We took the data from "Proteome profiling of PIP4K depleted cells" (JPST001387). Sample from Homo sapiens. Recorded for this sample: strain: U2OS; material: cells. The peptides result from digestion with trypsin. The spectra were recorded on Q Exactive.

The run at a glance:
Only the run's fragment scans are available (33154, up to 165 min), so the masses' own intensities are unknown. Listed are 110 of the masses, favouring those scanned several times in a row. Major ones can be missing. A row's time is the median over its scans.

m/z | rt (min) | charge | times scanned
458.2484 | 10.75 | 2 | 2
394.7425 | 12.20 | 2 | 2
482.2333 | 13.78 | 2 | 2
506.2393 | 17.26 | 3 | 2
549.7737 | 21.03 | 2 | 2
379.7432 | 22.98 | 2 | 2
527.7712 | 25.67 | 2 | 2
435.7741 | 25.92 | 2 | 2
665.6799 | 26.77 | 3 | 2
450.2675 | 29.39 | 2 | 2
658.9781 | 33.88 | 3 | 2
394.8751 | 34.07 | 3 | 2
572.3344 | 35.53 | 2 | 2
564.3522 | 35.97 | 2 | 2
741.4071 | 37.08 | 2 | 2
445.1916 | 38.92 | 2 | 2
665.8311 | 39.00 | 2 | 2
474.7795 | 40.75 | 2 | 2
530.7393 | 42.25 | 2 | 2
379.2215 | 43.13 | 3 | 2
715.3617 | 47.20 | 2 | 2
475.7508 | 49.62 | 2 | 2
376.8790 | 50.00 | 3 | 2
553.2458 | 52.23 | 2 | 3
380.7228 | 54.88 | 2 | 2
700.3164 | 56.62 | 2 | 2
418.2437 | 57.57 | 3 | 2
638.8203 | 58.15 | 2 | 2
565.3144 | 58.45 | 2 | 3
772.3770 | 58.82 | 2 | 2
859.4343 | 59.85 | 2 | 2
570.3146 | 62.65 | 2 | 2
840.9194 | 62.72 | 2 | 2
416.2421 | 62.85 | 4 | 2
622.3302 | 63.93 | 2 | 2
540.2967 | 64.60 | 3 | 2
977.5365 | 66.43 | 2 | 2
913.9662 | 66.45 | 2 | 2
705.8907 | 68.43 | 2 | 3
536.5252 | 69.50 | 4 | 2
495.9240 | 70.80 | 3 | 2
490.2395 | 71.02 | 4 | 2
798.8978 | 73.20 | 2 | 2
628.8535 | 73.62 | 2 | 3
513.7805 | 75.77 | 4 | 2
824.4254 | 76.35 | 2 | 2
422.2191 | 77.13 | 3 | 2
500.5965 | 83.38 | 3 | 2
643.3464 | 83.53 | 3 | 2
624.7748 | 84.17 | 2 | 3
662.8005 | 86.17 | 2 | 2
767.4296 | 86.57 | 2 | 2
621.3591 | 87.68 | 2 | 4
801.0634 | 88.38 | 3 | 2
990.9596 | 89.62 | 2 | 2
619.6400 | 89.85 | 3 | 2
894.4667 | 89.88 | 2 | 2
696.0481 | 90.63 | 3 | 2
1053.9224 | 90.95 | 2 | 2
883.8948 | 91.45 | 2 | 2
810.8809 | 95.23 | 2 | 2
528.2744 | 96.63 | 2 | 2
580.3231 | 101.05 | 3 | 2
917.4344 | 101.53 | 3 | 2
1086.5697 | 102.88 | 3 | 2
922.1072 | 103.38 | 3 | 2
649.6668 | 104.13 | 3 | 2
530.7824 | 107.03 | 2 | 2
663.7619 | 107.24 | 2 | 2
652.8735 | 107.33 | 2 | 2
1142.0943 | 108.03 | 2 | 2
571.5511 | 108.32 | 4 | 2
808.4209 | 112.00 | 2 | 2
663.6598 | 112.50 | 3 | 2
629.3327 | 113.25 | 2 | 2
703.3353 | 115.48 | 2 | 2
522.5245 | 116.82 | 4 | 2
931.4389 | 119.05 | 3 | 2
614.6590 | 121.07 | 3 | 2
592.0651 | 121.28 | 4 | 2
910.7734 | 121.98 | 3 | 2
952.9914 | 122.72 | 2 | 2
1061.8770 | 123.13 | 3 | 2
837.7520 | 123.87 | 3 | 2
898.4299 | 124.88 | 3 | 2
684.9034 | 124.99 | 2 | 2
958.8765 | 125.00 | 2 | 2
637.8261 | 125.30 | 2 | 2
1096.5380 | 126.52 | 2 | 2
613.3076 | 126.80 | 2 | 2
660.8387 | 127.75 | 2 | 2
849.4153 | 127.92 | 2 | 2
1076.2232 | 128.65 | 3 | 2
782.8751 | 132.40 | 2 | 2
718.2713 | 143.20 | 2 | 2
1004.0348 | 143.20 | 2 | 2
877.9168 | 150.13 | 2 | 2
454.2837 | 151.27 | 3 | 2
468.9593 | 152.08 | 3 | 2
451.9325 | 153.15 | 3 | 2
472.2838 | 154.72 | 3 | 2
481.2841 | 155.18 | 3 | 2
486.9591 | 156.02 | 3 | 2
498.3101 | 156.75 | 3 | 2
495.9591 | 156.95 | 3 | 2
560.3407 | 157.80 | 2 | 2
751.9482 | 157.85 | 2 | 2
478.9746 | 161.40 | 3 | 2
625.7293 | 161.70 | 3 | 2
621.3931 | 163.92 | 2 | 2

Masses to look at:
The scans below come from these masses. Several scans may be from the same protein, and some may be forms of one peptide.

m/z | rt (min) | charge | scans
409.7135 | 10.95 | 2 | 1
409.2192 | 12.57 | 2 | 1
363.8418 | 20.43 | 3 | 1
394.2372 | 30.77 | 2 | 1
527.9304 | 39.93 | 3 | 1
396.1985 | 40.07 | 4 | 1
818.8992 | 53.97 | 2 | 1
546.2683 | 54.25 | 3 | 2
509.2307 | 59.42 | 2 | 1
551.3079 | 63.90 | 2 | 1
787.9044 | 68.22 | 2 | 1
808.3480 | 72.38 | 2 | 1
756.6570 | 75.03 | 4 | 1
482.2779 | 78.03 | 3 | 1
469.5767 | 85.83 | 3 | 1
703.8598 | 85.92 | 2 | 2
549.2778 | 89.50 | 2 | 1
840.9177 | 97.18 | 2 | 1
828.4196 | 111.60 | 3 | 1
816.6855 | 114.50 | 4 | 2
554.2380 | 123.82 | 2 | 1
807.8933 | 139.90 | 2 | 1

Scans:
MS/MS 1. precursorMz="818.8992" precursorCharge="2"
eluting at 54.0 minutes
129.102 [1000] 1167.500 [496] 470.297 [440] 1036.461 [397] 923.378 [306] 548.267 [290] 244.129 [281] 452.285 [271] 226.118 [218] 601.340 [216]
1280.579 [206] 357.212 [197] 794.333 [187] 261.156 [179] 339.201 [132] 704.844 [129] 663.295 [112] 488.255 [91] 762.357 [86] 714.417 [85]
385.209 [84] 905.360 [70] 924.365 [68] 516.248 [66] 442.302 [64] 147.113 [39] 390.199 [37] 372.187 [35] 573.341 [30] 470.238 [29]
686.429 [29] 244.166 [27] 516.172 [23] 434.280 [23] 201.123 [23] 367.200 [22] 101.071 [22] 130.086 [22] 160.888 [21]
Candidate: IDKLMIEMDGTENK - confident, 99%
Ions assigned:
- 129.102: y1-H2O
- 130.086: y1-NH3
- 147.113: y1
- 201.123: a2
- 244.129: y2-NH3
- 261.156: y2
- 339.201: b3-H2O
- 357.212: b3
- 372.187: y3-H2O
- 390.199: y3
- 442.302: a4
- 452.285: b4-H2O
- 470.297: b4
- 488.255: internal DKLM
- 548.267: y5
- 573.341: a5
- 601.340: b5
- 663.295: y6
- 686.429: a6
- 704.844: y12++
- 714.417: b6
- 762.357: y13++
- 794.333: y7
- 905.360: y8-H2O
- 923.378: y8
- 1036.461: y9
- 1167.500: y10
- 1280.579: y11

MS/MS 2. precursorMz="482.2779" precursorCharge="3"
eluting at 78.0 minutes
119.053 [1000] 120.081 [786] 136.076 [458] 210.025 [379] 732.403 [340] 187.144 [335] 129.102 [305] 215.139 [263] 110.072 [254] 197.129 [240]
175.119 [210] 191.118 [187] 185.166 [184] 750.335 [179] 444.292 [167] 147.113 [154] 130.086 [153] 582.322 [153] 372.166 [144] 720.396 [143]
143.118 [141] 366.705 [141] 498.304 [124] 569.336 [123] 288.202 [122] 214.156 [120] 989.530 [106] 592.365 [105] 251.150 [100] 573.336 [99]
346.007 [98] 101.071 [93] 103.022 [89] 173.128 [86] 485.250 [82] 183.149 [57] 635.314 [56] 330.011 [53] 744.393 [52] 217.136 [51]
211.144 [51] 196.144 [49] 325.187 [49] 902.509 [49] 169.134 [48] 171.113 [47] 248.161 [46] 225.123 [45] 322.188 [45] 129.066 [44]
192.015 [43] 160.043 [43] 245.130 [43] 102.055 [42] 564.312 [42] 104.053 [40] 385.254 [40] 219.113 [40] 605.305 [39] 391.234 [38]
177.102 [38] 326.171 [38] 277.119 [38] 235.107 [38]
Candidate: QLTLSGIYAHITK - confident, 99%
Ions assigned:
- 101.071: a1
- 110.072: imm(H)
- 129.102: y1-H2O
- 130.086: y1-NH3
- 136.076: imm(Y)
- 147.113: y1
- 214.156: a2
- 225.123: b2-NH3
- 248.161: y2
- 322.188: internal AHI
- 325.187: b3-H2O
- 326.171: b3-NH3
- 366.705: y6++
- 372.166: internal YAH
- 485.250: internal IYAH
- 498.304: y4
- 569.336: y5
- 582.322: b6-H2O
- 732.403: y6
- 902.509: y8
- 989.530: y9

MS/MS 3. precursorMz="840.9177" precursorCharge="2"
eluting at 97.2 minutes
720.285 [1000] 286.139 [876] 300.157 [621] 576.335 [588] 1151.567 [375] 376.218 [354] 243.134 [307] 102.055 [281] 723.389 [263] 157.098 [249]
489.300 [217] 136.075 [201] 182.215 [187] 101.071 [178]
Candidate: VGELMDQNAFSLTQK - probable, 90%
Ions assigned:
- 101.071: imm(Q)
- 102.055: imm(E)
- 157.098: b2
- 243.134: internal EL
- 286.139: b3
- 300.157: internal GEL
- 376.218: y3
- 489.300: y4
- 576.335: y5
- 1151.567: y10

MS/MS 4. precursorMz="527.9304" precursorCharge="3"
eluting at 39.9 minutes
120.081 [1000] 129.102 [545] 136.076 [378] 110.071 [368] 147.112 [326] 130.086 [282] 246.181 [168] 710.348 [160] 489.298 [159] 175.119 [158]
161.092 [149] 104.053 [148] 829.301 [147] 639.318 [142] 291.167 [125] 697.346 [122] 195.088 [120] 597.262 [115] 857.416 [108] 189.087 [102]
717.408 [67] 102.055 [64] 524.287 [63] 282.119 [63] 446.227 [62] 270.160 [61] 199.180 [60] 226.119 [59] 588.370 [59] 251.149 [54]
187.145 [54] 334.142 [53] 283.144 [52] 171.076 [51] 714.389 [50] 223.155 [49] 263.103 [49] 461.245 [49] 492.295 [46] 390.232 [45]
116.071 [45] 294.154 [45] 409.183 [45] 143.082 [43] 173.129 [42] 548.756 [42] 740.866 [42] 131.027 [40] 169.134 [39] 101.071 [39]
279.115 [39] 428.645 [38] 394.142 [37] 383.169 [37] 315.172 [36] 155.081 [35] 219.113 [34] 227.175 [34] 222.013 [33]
Candidate: TSGHVDKFADFMVK - confident, 99%
Ions assigned:
- 104.053: imm(M)
- 110.071: imm(H)
- 120.081: imm(F)
- 129.102: y1-H2O
- 130.086: y1-NH3
- 147.112: y1
- 161.092: a2
- 171.076: b2-H2O
- 189.087: b2
- 195.088: internal GH
- 219.113: internal FA
- 246.181: y2
- 263.103: internal DF
- 279.115: internal FM
- 282.119: internal SGH
- 294.154: internal GHV
- 334.142: internal FAD
- 383.169: b4
- 394.142: internal DFM
- 409.183: internal GHVD
- 446.227: y11+++
- 524.287: y4
- 597.262: b6
- 639.318: y5
- 697.346: y12++
- 710.348: y6
- 740.866: y13++
- 857.416: y7

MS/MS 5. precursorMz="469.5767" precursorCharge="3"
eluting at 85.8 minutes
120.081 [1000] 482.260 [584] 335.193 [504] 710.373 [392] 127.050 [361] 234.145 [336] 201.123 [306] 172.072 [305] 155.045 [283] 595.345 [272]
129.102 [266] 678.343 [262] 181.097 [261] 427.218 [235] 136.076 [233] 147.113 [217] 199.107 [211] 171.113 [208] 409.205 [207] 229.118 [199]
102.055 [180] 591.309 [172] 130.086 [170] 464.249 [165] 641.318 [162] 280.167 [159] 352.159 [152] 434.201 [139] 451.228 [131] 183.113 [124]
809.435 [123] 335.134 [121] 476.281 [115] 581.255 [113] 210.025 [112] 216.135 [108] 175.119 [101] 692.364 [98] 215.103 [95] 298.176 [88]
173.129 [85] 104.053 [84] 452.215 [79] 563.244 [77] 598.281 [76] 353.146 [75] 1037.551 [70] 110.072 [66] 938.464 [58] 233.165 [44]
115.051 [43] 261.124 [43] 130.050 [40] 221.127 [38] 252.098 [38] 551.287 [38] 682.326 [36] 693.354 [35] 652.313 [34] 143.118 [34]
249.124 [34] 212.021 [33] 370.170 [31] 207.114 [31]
Candidate: GNPTVEVDLFTSK - confident, 99%
Ions assigned:
- 102.055: imm(E)
- 120.081: imm(F)
- 129.102: y1-H2O
- 130.086: y1-NH3
- 147.113: y1
- 155.045: b2-NH3
- 171.113: internal PT-CO
- 172.072: b2
- 173.129: internal TV-CO
- 181.097: internal PT-H2O
- 183.113: internal TV-H2O
- 199.107: internal PT
- 201.123: internal TV
- 215.103: internal VD
- 216.135: y2-H2O
- 221.127: internal FT-CO
- 229.118: internal VE
- 234.145: y2
- 249.124: internal FT
- 252.098: b3-NH3
- 298.176: y5++
- 335.193: y3
- 352.159: b4-H2O
- 353.146: b4-NH3
- 370.170: b4
- 427.218: internal PTVE
- 451.228: b5-H2O
- 452.215: b5-NH3
- 464.249: y4-H2O
- 482.260: y4
- 581.255: b6-NH3
- 595.345: y5
- 598.281: b6
- 641.318: internal PTVEVD
- 692.364: y6-H2O
- 710.373: y6
- 809.435: y7
- 1037.551: y9

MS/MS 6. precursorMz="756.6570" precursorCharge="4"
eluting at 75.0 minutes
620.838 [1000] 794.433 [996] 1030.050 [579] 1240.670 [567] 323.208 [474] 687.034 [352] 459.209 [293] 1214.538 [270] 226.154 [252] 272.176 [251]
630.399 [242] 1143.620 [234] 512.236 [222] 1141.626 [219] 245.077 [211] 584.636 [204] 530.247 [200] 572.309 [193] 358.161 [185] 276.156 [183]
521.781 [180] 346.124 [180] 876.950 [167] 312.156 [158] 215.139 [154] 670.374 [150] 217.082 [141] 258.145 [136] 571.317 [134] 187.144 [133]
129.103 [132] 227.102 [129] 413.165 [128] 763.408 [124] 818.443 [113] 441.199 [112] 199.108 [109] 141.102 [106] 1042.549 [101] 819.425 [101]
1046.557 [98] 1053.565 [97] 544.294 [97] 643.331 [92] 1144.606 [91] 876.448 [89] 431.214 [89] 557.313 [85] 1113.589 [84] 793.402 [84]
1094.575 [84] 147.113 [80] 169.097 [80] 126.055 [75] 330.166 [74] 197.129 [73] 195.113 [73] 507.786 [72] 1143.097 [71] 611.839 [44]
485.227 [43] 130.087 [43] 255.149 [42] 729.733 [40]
Candidate: LTDELAPPKPPLPEGEVPPPRPPPPEEK - confident, 98%
Ions assigned:
- 129.103: y1-H2O
- 130.087: y1-NH3
- 141.102: internal AP-CO
- 147.113: y1
- 169.097: internal AP
- 187.144: a2
- 195.113: internal PP
- 197.129: b2-H2O
- 199.108: internal PE-CO
- 215.139: b2
- 217.082: internal TD
- 226.154: internal PK
- 227.102: internal PE
- 245.077: internal DE
- 258.145: y2-H2O
- 276.156: y2
- 312.156: b3-H2O
- 323.208: internal PPK
- 330.166: b3
- 346.124: internal TDE
- 358.161: internal DEL
- 413.165: internal PEGE
- 431.214: a4
- 441.199: b4-H2O
- 459.209: b4
- 485.227: y4-NH3
- 512.236: internal PEGEV
- 571.317: b11-H2O++
- 572.309: y10++
- 584.636: y16+++
- 611.839: y11-H2O++
- 620.838: y11++
- 630.399: internal PPKPPL
- 643.331: b6
- 670.374: y12++
- 687.034: y19+++
- 729.733: y20+++
- 763.408: y14++
- 793.402: y7
- 794.433: y22+++
- 819.425: b8-H2O
- 876.448: y16++
- 876.950: y16++ isotope
- 1030.050: y19++
- 1046.557: y9
- 1141.626: b11-H2O
- 1143.620: y10
- 1240.670: y11

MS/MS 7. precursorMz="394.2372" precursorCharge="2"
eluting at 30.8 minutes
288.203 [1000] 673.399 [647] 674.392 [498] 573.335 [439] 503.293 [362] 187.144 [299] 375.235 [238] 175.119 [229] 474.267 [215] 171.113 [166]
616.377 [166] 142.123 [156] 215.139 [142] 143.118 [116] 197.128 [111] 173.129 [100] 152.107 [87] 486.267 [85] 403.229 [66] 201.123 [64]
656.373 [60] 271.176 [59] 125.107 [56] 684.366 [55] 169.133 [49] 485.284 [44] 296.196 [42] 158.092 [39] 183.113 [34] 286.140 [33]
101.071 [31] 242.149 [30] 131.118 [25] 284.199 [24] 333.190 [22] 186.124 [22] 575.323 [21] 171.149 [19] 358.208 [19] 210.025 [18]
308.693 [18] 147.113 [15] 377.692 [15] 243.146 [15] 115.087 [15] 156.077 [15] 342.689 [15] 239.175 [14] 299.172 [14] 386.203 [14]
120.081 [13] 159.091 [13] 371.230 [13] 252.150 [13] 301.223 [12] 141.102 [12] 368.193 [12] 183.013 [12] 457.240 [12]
Candidate: LTVADIR - confident, 99%
Ions assigned:
- 143.118: internal VA-CO
- 158.092: y1-NH3
- 171.113: internal VA
- 173.129: internal TV-CO
- 175.119: y1
- 183.113: internal TV-H2O
- 187.144: a2
- 197.128: b2-H2O
- 201.123: internal TV
- 215.139: b2
- 271.176: y2-NH3
- 286.140: internal VAD
- 288.203: y2
- 296.196: b3-H2O
- 386.203: y3-NH3
- 403.229: y3
- 457.240: y4-NH3
- 474.267: y4
- 573.335: y5
- 656.373: y6-H2O

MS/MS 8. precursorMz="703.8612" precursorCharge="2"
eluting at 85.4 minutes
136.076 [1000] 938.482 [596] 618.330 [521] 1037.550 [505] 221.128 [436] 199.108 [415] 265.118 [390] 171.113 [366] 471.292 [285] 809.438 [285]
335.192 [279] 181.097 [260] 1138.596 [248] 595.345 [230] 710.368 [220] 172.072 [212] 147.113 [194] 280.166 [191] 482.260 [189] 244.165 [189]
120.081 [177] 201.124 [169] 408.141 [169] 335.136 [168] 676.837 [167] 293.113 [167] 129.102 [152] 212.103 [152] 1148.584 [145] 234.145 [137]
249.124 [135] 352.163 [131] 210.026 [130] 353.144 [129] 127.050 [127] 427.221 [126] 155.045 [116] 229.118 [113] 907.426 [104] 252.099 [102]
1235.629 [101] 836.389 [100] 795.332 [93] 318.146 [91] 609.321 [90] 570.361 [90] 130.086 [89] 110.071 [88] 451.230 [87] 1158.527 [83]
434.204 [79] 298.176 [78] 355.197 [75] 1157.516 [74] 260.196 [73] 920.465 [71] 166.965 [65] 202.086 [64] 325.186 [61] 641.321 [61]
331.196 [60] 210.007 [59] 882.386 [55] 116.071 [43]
The same neutral mass as scan 5, in a different charge state and at about the same time. The peaks in common include that scan's y1, y2, y3, y4, y5, y6, y7 and y9.
Candidate: GNPTVEVDLFTSK - confident, 99%
Ions assigned:
- 120.081: imm(F)
- 129.102: y1-H2O
- 130.086: y1-NH3
- 147.113: y1
- 155.045: b2-NH3
- 171.113: internal PT-CO
- 172.072: b2
- 181.097: internal PT-H2O
- 199.108: internal PT
- 201.124: internal TV
- 212.103: internal NP
- 221.128: internal FT-CO
- 229.118: internal VE
- 234.145: y2
- 249.124: internal FT
- 252.099: b3-NH3
- 280.166: internal PTV-H2O
- 298.176: internal PTV
- 335.192: y3
- 352.163: b4-H2O
- 353.144: b4-NH3
- 427.221: internal PTVE
- 451.230: b5-H2O
- 482.260: y4
- 595.345: y5
- 609.321: y11-H2O++
- 618.330: y11++
- 710.368: y6
- 809.438: y7
- 920.465: y8-H2O
- 938.482: y8
- 1037.550: y9
- 1138.596: y10

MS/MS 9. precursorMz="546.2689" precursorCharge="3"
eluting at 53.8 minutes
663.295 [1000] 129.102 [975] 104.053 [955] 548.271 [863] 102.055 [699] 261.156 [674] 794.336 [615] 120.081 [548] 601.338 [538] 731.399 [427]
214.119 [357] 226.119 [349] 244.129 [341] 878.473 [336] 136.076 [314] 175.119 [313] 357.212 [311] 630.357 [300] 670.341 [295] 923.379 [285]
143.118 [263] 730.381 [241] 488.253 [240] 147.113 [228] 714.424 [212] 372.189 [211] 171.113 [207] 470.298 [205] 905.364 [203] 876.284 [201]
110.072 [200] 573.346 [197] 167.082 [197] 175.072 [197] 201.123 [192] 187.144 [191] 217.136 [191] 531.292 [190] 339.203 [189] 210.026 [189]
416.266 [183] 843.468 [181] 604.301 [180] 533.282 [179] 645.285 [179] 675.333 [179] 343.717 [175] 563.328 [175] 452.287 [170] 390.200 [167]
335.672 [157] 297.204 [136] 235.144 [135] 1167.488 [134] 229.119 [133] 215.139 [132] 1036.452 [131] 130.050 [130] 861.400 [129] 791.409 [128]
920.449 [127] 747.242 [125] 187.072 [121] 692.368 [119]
Same neutral mass as scan 1, in a different charge state and at about the same time. Shared peaks include scan 1's b6, y1, y2, y3, y5, y6, y7 and y8.
Candidate: IDKLMIEMDGTENK - confident, 99%
Ions assigned:
- 102.055: imm(E)
- 104.053: imm(M)
- 129.102: y1-H2O
- 147.113: y1
- 201.123: a2
- 229.119: b2
- 244.129: y2-NH3
- 261.156: y2
- 339.203: b3-H2O
- 357.212: b3
- 372.189: y3-H2O
- 390.200: y3
- 452.287: b4-H2O
- 470.298: b4
- 488.253: internal DKLM
- 548.271: y5
- 573.346: a5
- 601.338: b5
- 645.285: y6-H2O
- 663.295: y6
- 714.424: b6
- 794.336: y7
- 843.468: b7
- 905.364: y8-H2O
- 923.379: y8

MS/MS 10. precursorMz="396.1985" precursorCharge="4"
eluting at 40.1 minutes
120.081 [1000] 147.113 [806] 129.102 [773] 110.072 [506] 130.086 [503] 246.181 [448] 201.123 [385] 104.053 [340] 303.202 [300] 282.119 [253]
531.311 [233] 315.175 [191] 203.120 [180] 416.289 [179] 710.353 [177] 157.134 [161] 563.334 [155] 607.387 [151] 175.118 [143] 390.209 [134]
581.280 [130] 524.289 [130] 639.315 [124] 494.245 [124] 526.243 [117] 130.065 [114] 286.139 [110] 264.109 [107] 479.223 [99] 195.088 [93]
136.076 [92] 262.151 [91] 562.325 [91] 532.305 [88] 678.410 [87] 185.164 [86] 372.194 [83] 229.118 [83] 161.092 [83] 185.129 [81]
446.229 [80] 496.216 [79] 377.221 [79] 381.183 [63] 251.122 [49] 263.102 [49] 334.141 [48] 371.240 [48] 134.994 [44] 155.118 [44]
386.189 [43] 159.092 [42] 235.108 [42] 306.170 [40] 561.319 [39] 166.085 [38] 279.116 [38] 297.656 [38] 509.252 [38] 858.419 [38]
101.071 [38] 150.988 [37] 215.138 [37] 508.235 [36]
The same neutral mass as scan 4, at another charge and at about the same time. Shared peaks include that scan's y1, y2, y4, y5, y6 and y11+++.
Candidate: TSGHVDKFADFMVK - confident, 99%
Ions assigned:
- 104.053: imm(M)
- 110.072: imm(H)
- 120.081: imm(F)
- 129.102: y1-H2O
- 130.086: y1-NH3
- 147.113: y1
- 161.092: a2
- 195.088: internal GH
- 235.108: internal DF-CO
- 246.181: y2
- 251.122: internal FM-CO
- 263.102: internal DF
- 264.109: internal SGH-H2O
- 279.116: internal FM
- 282.119: internal SGH
- 334.141: internal FAD
- 377.221: y3
- 446.229: y11+++
- 479.223: b13+++
- 494.245: y13+++
- 524.289: y4
- 639.315: y5
- 710.353: y6

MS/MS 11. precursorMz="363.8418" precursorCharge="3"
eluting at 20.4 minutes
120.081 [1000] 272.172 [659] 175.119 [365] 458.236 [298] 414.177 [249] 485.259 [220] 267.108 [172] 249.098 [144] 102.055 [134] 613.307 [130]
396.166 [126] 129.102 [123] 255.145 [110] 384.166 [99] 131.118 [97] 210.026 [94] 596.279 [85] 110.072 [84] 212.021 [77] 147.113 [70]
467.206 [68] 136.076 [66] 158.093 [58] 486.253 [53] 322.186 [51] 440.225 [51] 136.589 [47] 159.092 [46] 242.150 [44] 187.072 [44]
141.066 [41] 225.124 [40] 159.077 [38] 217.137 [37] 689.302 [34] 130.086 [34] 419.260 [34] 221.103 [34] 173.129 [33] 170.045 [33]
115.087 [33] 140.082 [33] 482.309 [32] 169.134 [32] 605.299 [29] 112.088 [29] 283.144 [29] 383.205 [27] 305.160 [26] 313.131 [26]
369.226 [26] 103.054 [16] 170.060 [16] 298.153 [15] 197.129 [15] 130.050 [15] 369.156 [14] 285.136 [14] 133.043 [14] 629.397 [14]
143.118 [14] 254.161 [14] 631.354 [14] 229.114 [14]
Candidate: EHFAFGEPR - confident, 99%
Ions assigned:
- 102.055: a1
- 110.072: imm(H)
- 112.088: imm(R-NH3)
- 120.081: imm(F)
- 136.589: y2++
- 158.093: y1-NH3
- 159.077: internal GE-CO
- 175.119: y1
- 187.072: internal GE
- 249.098: b2-H2O
- 254.161: y2-H2O
- 255.145: y2-NH3
- 267.108: b2
- 272.172: y2
- 285.136: internal HF
- 383.205: y3-H2O
- 396.166: b3-H2O
- 414.177: b3
- 440.225: y4-H2O
- 458.236: y4
- 467.206: b4-H2O
- 605.299: y5
- 689.302: b6

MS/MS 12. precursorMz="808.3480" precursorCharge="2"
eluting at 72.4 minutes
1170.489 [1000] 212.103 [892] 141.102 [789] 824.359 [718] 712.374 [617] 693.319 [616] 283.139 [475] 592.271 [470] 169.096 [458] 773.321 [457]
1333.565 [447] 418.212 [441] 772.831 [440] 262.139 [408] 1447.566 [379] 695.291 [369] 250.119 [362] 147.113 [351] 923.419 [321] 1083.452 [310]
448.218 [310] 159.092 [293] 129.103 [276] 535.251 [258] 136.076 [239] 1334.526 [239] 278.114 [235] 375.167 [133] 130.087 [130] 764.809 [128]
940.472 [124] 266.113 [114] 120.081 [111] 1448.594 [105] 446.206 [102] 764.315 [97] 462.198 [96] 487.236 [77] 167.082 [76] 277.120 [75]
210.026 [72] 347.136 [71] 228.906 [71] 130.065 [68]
Candidate: APNYSC[Carbamidomethyl]VMTGSWDK - confident, 99%
Ions assigned:
- 129.103: y1-H2O
- 130.087: y1-NH3
- 136.076: imm(Y)
- 141.102: a2
- 147.113: y1
- 159.092: imm(W)
- 169.096: b2
- 212.103: internal PN
- 250.119: internal NY-CO
- 262.139: y2
- 266.113: b3-NH3
- 278.114: internal NY
- 283.139: b3
- 347.136: internal SC[Carbamidomethyl]V
- 375.167: internal PNY
- 446.206: b4
- 448.218: y3
- 462.198: internal PNYS
- 535.251: y4
- 592.271: y5
- 693.319: y6
- 764.315: y13-NH3++
- 772.831: y13++
- 824.359: y7
- 923.419: y8
- 1083.452: y9
- 1170.489: y10
- 1333.565: y11

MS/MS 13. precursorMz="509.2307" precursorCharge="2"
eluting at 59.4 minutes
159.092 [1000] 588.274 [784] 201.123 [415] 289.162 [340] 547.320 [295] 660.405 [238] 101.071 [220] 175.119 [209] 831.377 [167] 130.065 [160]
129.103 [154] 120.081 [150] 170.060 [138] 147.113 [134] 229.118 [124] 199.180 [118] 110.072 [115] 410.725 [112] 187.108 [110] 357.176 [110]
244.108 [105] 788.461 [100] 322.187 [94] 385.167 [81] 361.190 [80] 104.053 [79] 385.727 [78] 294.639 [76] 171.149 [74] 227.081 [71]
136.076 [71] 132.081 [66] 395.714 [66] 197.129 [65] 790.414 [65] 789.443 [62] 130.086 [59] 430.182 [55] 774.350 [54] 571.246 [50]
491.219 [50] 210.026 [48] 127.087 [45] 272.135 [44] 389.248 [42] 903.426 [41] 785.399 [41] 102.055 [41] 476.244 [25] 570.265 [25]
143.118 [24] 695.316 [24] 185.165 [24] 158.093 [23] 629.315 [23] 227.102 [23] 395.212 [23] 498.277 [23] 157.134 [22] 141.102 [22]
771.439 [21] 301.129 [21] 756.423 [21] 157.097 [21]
Candidate: WGWPSDNR - confident, 99%
Ions assigned:
- 158.093: y1-NH3
- 159.092: imm(W)
- 175.119: y1
- 244.108: b2
- 272.135: y2-NH3
- 289.162: y2
- 294.639: y5++
- 430.182: b3
- 491.219: y4
- 570.265: y5-H2O
- 571.246: y5-NH3
- 588.274: y5
- 774.350: y6
- 831.377: y7

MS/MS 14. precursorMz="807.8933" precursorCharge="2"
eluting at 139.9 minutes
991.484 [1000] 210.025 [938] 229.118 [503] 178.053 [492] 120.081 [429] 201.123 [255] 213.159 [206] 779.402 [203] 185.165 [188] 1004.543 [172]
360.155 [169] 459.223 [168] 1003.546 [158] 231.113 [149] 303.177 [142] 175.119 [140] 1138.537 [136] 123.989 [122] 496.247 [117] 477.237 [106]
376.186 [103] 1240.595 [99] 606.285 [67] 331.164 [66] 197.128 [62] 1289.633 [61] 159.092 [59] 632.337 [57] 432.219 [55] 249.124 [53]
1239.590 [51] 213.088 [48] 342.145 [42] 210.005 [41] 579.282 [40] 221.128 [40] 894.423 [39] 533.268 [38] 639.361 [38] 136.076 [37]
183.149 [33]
Candidate: VEFTFPDFVTEGAR - confident, 99%
Ions assigned:
- 120.081: imm(F)
- 175.119: y1
- 201.123: a2
- 213.088: internal PD
- 221.128: internal FT-CO
- 229.118: b2
- 231.113: internal FT-H2O
- 249.124: internal FT
- 303.177: y3
- 360.155: internal FPD
- 376.186: b3
- 432.219: y4
- 459.223: b4-H2O
- 477.237: b4
- 496.247: y9++
- 533.268: y5
- 606.285: b5-H2O
- 632.337: y6
- 779.402: y7
- 894.423: y8
- 991.484: y9
- 1138.537: y10
- 1239.590: y11

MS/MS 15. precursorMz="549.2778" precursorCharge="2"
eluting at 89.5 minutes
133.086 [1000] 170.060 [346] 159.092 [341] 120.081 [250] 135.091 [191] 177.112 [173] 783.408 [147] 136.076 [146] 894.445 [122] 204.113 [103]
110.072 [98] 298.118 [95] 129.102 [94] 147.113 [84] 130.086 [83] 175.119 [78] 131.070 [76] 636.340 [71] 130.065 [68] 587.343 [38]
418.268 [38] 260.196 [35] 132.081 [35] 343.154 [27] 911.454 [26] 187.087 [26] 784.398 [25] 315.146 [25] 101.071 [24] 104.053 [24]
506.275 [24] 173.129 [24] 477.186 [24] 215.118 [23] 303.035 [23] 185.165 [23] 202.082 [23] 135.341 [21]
Candidate: WQFSMSAIK - confident, 99%
Ions assigned:
- 101.071: imm(Q)
- 104.053: imm(M)
- 120.081: imm(F)
- 129.102: y1-H2O
- 130.086: y1-NH3
- 147.113: y1
- 159.092: imm(W)
- 260.196: y2
- 298.118: b2-NH3
- 315.146: b2
- 418.268: y4
- 636.340: y6
- 783.408: y7
- 894.445: y8-NH3
- 911.454: y8

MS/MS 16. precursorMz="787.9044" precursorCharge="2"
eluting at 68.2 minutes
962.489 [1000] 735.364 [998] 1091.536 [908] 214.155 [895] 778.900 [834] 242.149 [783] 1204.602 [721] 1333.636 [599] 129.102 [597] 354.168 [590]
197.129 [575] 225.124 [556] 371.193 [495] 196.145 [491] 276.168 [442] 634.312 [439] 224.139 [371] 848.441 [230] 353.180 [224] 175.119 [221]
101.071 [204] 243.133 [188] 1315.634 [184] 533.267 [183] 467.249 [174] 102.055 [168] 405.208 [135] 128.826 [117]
Candidate: QLELENLTTQETR - confident, 99%
Ions assigned:
- 101.071: a1
- 102.055: imm(E)
- 175.119: y1
- 214.155: a2
- 224.139: b2-H2O
- 225.124: b2-NH3
- 242.149: b2
- 243.133: internal LE
- 276.168: y2
- 353.180: b3-H2O
- 354.168: b3-NH3
- 371.193: b3
- 405.208: y3
- 467.249: b4-NH3
- 533.267: y4
- 634.312: y5
- 735.364: y6
- 778.900: prec-H2O++
- 848.441: y7
- 962.489: y8
- 1091.536: y9
- 1204.602: y10
- 1315.634: y11-H2O
- 1333.636: y11

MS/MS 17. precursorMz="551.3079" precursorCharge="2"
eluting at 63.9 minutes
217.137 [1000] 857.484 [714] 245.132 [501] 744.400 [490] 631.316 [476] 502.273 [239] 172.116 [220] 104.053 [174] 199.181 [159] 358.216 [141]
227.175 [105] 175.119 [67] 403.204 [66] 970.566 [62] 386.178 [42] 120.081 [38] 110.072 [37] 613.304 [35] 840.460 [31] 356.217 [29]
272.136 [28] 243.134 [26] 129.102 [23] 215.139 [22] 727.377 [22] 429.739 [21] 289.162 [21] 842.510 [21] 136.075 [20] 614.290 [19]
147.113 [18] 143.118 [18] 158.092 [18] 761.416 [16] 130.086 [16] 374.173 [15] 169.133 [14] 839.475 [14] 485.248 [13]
Candidate: MILLEVNNR - confident, 99%
Ions assigned:
- 104.053: imm(M)
- 158.092: y1-NH3
- 175.119: y1
- 199.181: internal IL-CO
- 215.139: internal LE-CO
- 217.137: a2
- 227.175: internal IL
- 243.134: internal LE
- 245.132: b2
- 272.136: y2-NH3
- 289.162: y2
- 356.217: internal LLE
- 358.216: b3
- 386.178: y3-NH3
- 403.204: y3
- 485.248: y4-NH3
- 502.273: y4
- 613.304: y5-H2O
- 614.290: y5-NH3
- 631.316: y5
- 727.377: y6-NH3
- 744.400: y6
- 839.475: y7-H2O
- 840.460: y7-NH3
- 857.484: y7
- 970.566: y8

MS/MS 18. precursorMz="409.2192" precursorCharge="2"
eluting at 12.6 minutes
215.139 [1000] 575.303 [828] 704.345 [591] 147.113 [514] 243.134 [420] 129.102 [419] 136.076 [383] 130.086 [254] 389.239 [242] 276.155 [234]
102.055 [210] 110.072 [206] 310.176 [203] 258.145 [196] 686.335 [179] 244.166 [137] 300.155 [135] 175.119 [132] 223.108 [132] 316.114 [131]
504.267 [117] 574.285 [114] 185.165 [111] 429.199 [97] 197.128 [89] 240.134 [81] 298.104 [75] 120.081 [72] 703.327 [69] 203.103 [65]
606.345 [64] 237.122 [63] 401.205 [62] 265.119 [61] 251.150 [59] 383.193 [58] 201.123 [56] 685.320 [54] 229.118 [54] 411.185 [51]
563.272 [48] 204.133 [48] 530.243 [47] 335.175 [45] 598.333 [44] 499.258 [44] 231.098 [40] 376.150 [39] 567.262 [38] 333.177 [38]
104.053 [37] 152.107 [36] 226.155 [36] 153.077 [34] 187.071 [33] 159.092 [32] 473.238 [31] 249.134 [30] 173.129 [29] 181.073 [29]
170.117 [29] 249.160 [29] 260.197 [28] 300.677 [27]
Candidate: LEADLEK - probable, 90%; else IEADIEK - unlikely, 5%
I/L variants: identical fragment masses.
Ions assigned (first sequence):
- 102.055: imm(E)
- 129.102: y1-H2O
- 130.086: y1-NH3
- 147.113: y1
- 187.071: internal AD
- 201.123: internal DL-CO
- 215.139: a2
- 229.118: internal DL
- 243.134: b2
- 258.145: y2-H2O
- 276.155: y2
- 298.104: internal EAD-H2O
- 300.155: internal ADL
- 316.114: internal EAD
- 389.239: y3
- 401.205: a4
- 411.185: b4-H2O
- 429.199: b4
- 504.267: y4
- 575.303: y5
- 686.335: y6-H2O
- 704.345: y6

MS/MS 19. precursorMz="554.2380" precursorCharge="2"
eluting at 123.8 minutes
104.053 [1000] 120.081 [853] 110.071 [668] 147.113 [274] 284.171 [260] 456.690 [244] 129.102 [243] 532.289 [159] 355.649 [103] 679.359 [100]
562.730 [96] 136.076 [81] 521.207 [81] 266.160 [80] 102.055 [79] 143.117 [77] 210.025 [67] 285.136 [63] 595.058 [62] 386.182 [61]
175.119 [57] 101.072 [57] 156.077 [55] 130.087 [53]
Candidate: unidentified

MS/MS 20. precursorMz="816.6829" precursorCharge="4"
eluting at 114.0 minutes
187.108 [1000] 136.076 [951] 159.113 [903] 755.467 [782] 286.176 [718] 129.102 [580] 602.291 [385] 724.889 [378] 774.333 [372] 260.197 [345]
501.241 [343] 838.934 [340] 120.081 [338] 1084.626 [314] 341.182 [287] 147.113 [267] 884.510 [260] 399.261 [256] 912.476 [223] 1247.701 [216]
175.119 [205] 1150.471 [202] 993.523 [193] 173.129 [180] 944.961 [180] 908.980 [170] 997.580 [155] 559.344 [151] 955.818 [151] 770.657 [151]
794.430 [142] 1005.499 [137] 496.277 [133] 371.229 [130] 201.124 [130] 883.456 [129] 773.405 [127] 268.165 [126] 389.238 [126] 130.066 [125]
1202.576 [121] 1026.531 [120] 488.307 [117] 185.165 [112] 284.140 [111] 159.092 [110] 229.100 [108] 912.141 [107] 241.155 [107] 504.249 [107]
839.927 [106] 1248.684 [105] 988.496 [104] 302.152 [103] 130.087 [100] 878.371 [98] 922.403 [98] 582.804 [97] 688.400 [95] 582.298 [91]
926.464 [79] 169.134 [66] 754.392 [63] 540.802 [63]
Candidate: SVVLMSHLGRPDGVPMPDKYSLEPVAVELK - confident, 99%
Ions assigned:
- 129.102: y1-H2O
- 130.087: y1-NH3
- 136.076: imm(Y)
- 147.113: y1
- 159.113: a2
- 173.129: internal SL-CO
- 187.108: b2
- 201.124: internal SL
- 229.100: internal PM
- 260.197: y2
- 268.165: b3-H2O
- 286.176: b3
- 341.182: internal PDK
- 371.229: y3-H2O
- 389.238: y3
- 399.261: b4
- 488.307: y4
- 496.277: internal PVAVE
- 504.249: internal PDKY
- 540.802: b10++
- 559.344: y5
- 688.400: y12++
- 724.889: b14++
- 754.392: b7
- 755.467: y7
- 773.405: b15++
- 794.430: y14++
- 838.934: b16++
- 884.510: y8
- 912.141: y25+++
- 912.476: y25+++ isotope
- 955.818: y26+++
- 993.523: y27+++
- 1026.531: y28+++
- 1084.626: y10
- 1247.701: y11

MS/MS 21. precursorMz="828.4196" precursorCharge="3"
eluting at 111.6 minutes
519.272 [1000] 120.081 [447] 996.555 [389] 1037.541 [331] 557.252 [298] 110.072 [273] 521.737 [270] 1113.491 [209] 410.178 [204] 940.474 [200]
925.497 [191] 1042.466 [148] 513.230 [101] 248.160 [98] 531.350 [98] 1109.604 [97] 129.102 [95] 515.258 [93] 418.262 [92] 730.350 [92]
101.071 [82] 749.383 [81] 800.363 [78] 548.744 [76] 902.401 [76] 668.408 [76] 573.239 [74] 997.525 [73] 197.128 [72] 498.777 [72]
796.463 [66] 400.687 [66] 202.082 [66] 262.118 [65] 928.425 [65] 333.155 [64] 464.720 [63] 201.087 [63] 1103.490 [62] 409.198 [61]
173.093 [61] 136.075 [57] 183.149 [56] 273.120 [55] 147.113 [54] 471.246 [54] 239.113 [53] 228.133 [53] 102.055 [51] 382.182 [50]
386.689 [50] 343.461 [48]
Candidate: SNAHYNLQNAFNLAEQHLGLTK - confident, 99%
Ions assigned:
- 101.071: imm(Q)
- 102.055: imm(E)
- 110.072: imm(H)
- 120.081: imm(F)
- 129.102: y1-H2O
- 136.075: imm(Y)
- 147.113: y1
- 173.093: internal AE-CO
- 201.087: internal AE
- 202.082: b2
- 228.133: internal NL
- 248.160: y2
- 262.118: internal FN
- 273.120: b3
- 333.155: internal NAF
- 382.182: a4
- 400.687: b7++
- 410.178: b4
- 418.262: y4
- 464.720: b8++
- 498.777: y9++
- 513.230: b9-NH3++
- 521.737: b9++
- 531.350: y5
- 548.744: b10-NH3++
- 557.252: b10++
- 573.239: b5
- 668.408: y6
- 796.463: y7
- 800.363: b7
- 925.497: y8
- 928.425: b8
- 996.555: y9
- 1037.541: y18++
- 1042.466: b9
- 1113.491: b10

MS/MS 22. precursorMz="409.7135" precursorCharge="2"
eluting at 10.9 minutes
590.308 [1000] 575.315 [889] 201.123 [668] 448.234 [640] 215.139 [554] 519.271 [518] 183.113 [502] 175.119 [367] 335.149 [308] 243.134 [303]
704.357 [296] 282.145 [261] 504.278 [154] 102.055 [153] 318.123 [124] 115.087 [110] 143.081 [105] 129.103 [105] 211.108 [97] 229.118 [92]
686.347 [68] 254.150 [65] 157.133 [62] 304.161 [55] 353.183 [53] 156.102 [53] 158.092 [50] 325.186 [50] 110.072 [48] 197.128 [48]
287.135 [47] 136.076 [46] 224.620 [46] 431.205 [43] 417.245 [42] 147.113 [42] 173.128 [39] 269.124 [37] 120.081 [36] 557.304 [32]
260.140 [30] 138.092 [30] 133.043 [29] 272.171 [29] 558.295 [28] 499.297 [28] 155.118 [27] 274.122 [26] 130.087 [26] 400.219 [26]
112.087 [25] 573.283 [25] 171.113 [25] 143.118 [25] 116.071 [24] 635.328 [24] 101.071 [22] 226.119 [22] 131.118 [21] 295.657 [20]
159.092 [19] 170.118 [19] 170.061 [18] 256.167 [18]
Candidate: EVAALC[Carbamidomethyl]R - confident, 99%
Ions assigned:
- 102.055: a1
- 112.087: imm(R-NH3)
- 115.087: internal AA-CO
- 133.043: imm(C(cam))
- 143.081: internal AA
- 143.118: internal VA-CO
- 158.092: y1-NH3
- 171.113: internal VA
- 175.119: y1
- 201.123: a2
- 211.108: b2-H2O
- 229.118: b2
- 256.167: internal AAL
- 260.140: y4++
- 274.122: internal LC[Carbamidomethyl]
- 282.145: b3-H2O
- 295.657: y5++
- 318.123: y2-NH3
- 335.149: y2
- 353.183: b4-H2O
- 431.205: y3-NH3
- 448.234: y3
- 519.271: y4
- 573.283: y5-NH3
- 590.308: y5

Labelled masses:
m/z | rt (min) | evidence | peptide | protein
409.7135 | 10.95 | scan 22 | EVAALC[Carbamidomethyl]R | XRCC6
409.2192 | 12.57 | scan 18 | LEADLEK | QARS1 (or a close relative)
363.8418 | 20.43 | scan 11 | EHFAFGEPR | MAGEC1
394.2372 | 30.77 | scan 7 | LTVADIR | G6PD (or a close relative)
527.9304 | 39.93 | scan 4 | TSGHVDKFADFMVK | GARS1
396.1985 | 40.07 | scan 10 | TSGHVDKFADFMVK | GARS1
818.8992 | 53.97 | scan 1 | IDKLMIEMDGTENK | ENO1
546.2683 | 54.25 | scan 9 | IDKLMIEMDGTENK | ENO1
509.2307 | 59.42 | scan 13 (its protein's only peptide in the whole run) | WGWPSDNR | RAMAC (or a close relative) (rests on one peptide)
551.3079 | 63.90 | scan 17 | MILLEVNNR | ARPC2
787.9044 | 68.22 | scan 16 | QLELENLTTQETR | PTPN1
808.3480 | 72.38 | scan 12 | APNYSC[Carbamidomethyl]VMTGSWDK | RAE1
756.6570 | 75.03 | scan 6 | LTDELAPPKPPLPEGEVPPPRPPPPEEK | VCL
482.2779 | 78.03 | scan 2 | QLTLSGIYAHITK | FOXK1
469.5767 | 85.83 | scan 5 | GNPTVEVDLFTSK | ENO1
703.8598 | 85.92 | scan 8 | GNPTVEVDLFTSK | ENO1
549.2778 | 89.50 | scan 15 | WQFSMSAIK | TCERG1
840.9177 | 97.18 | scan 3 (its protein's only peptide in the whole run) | VGELMDQNAFSLTQK | GTF2H5 (rests on one peptide)
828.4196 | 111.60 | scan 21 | SNAHYNLQNAFNLAEQHLGLTK | SPTBN1
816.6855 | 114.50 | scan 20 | SVVLMSHLGRPDGVPMPDKYSLEPVAVELK | PGK1
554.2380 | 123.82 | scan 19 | unassigned | -
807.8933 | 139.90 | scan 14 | VEFTFPDFVTEGAR | AURKA

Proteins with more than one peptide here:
- Scans 1, 5, 8 and 9: 2 peptides of Alpha-enolase (ENO1, P06733). These scans cover residues 16-28 and 90-103 of its 434 residues.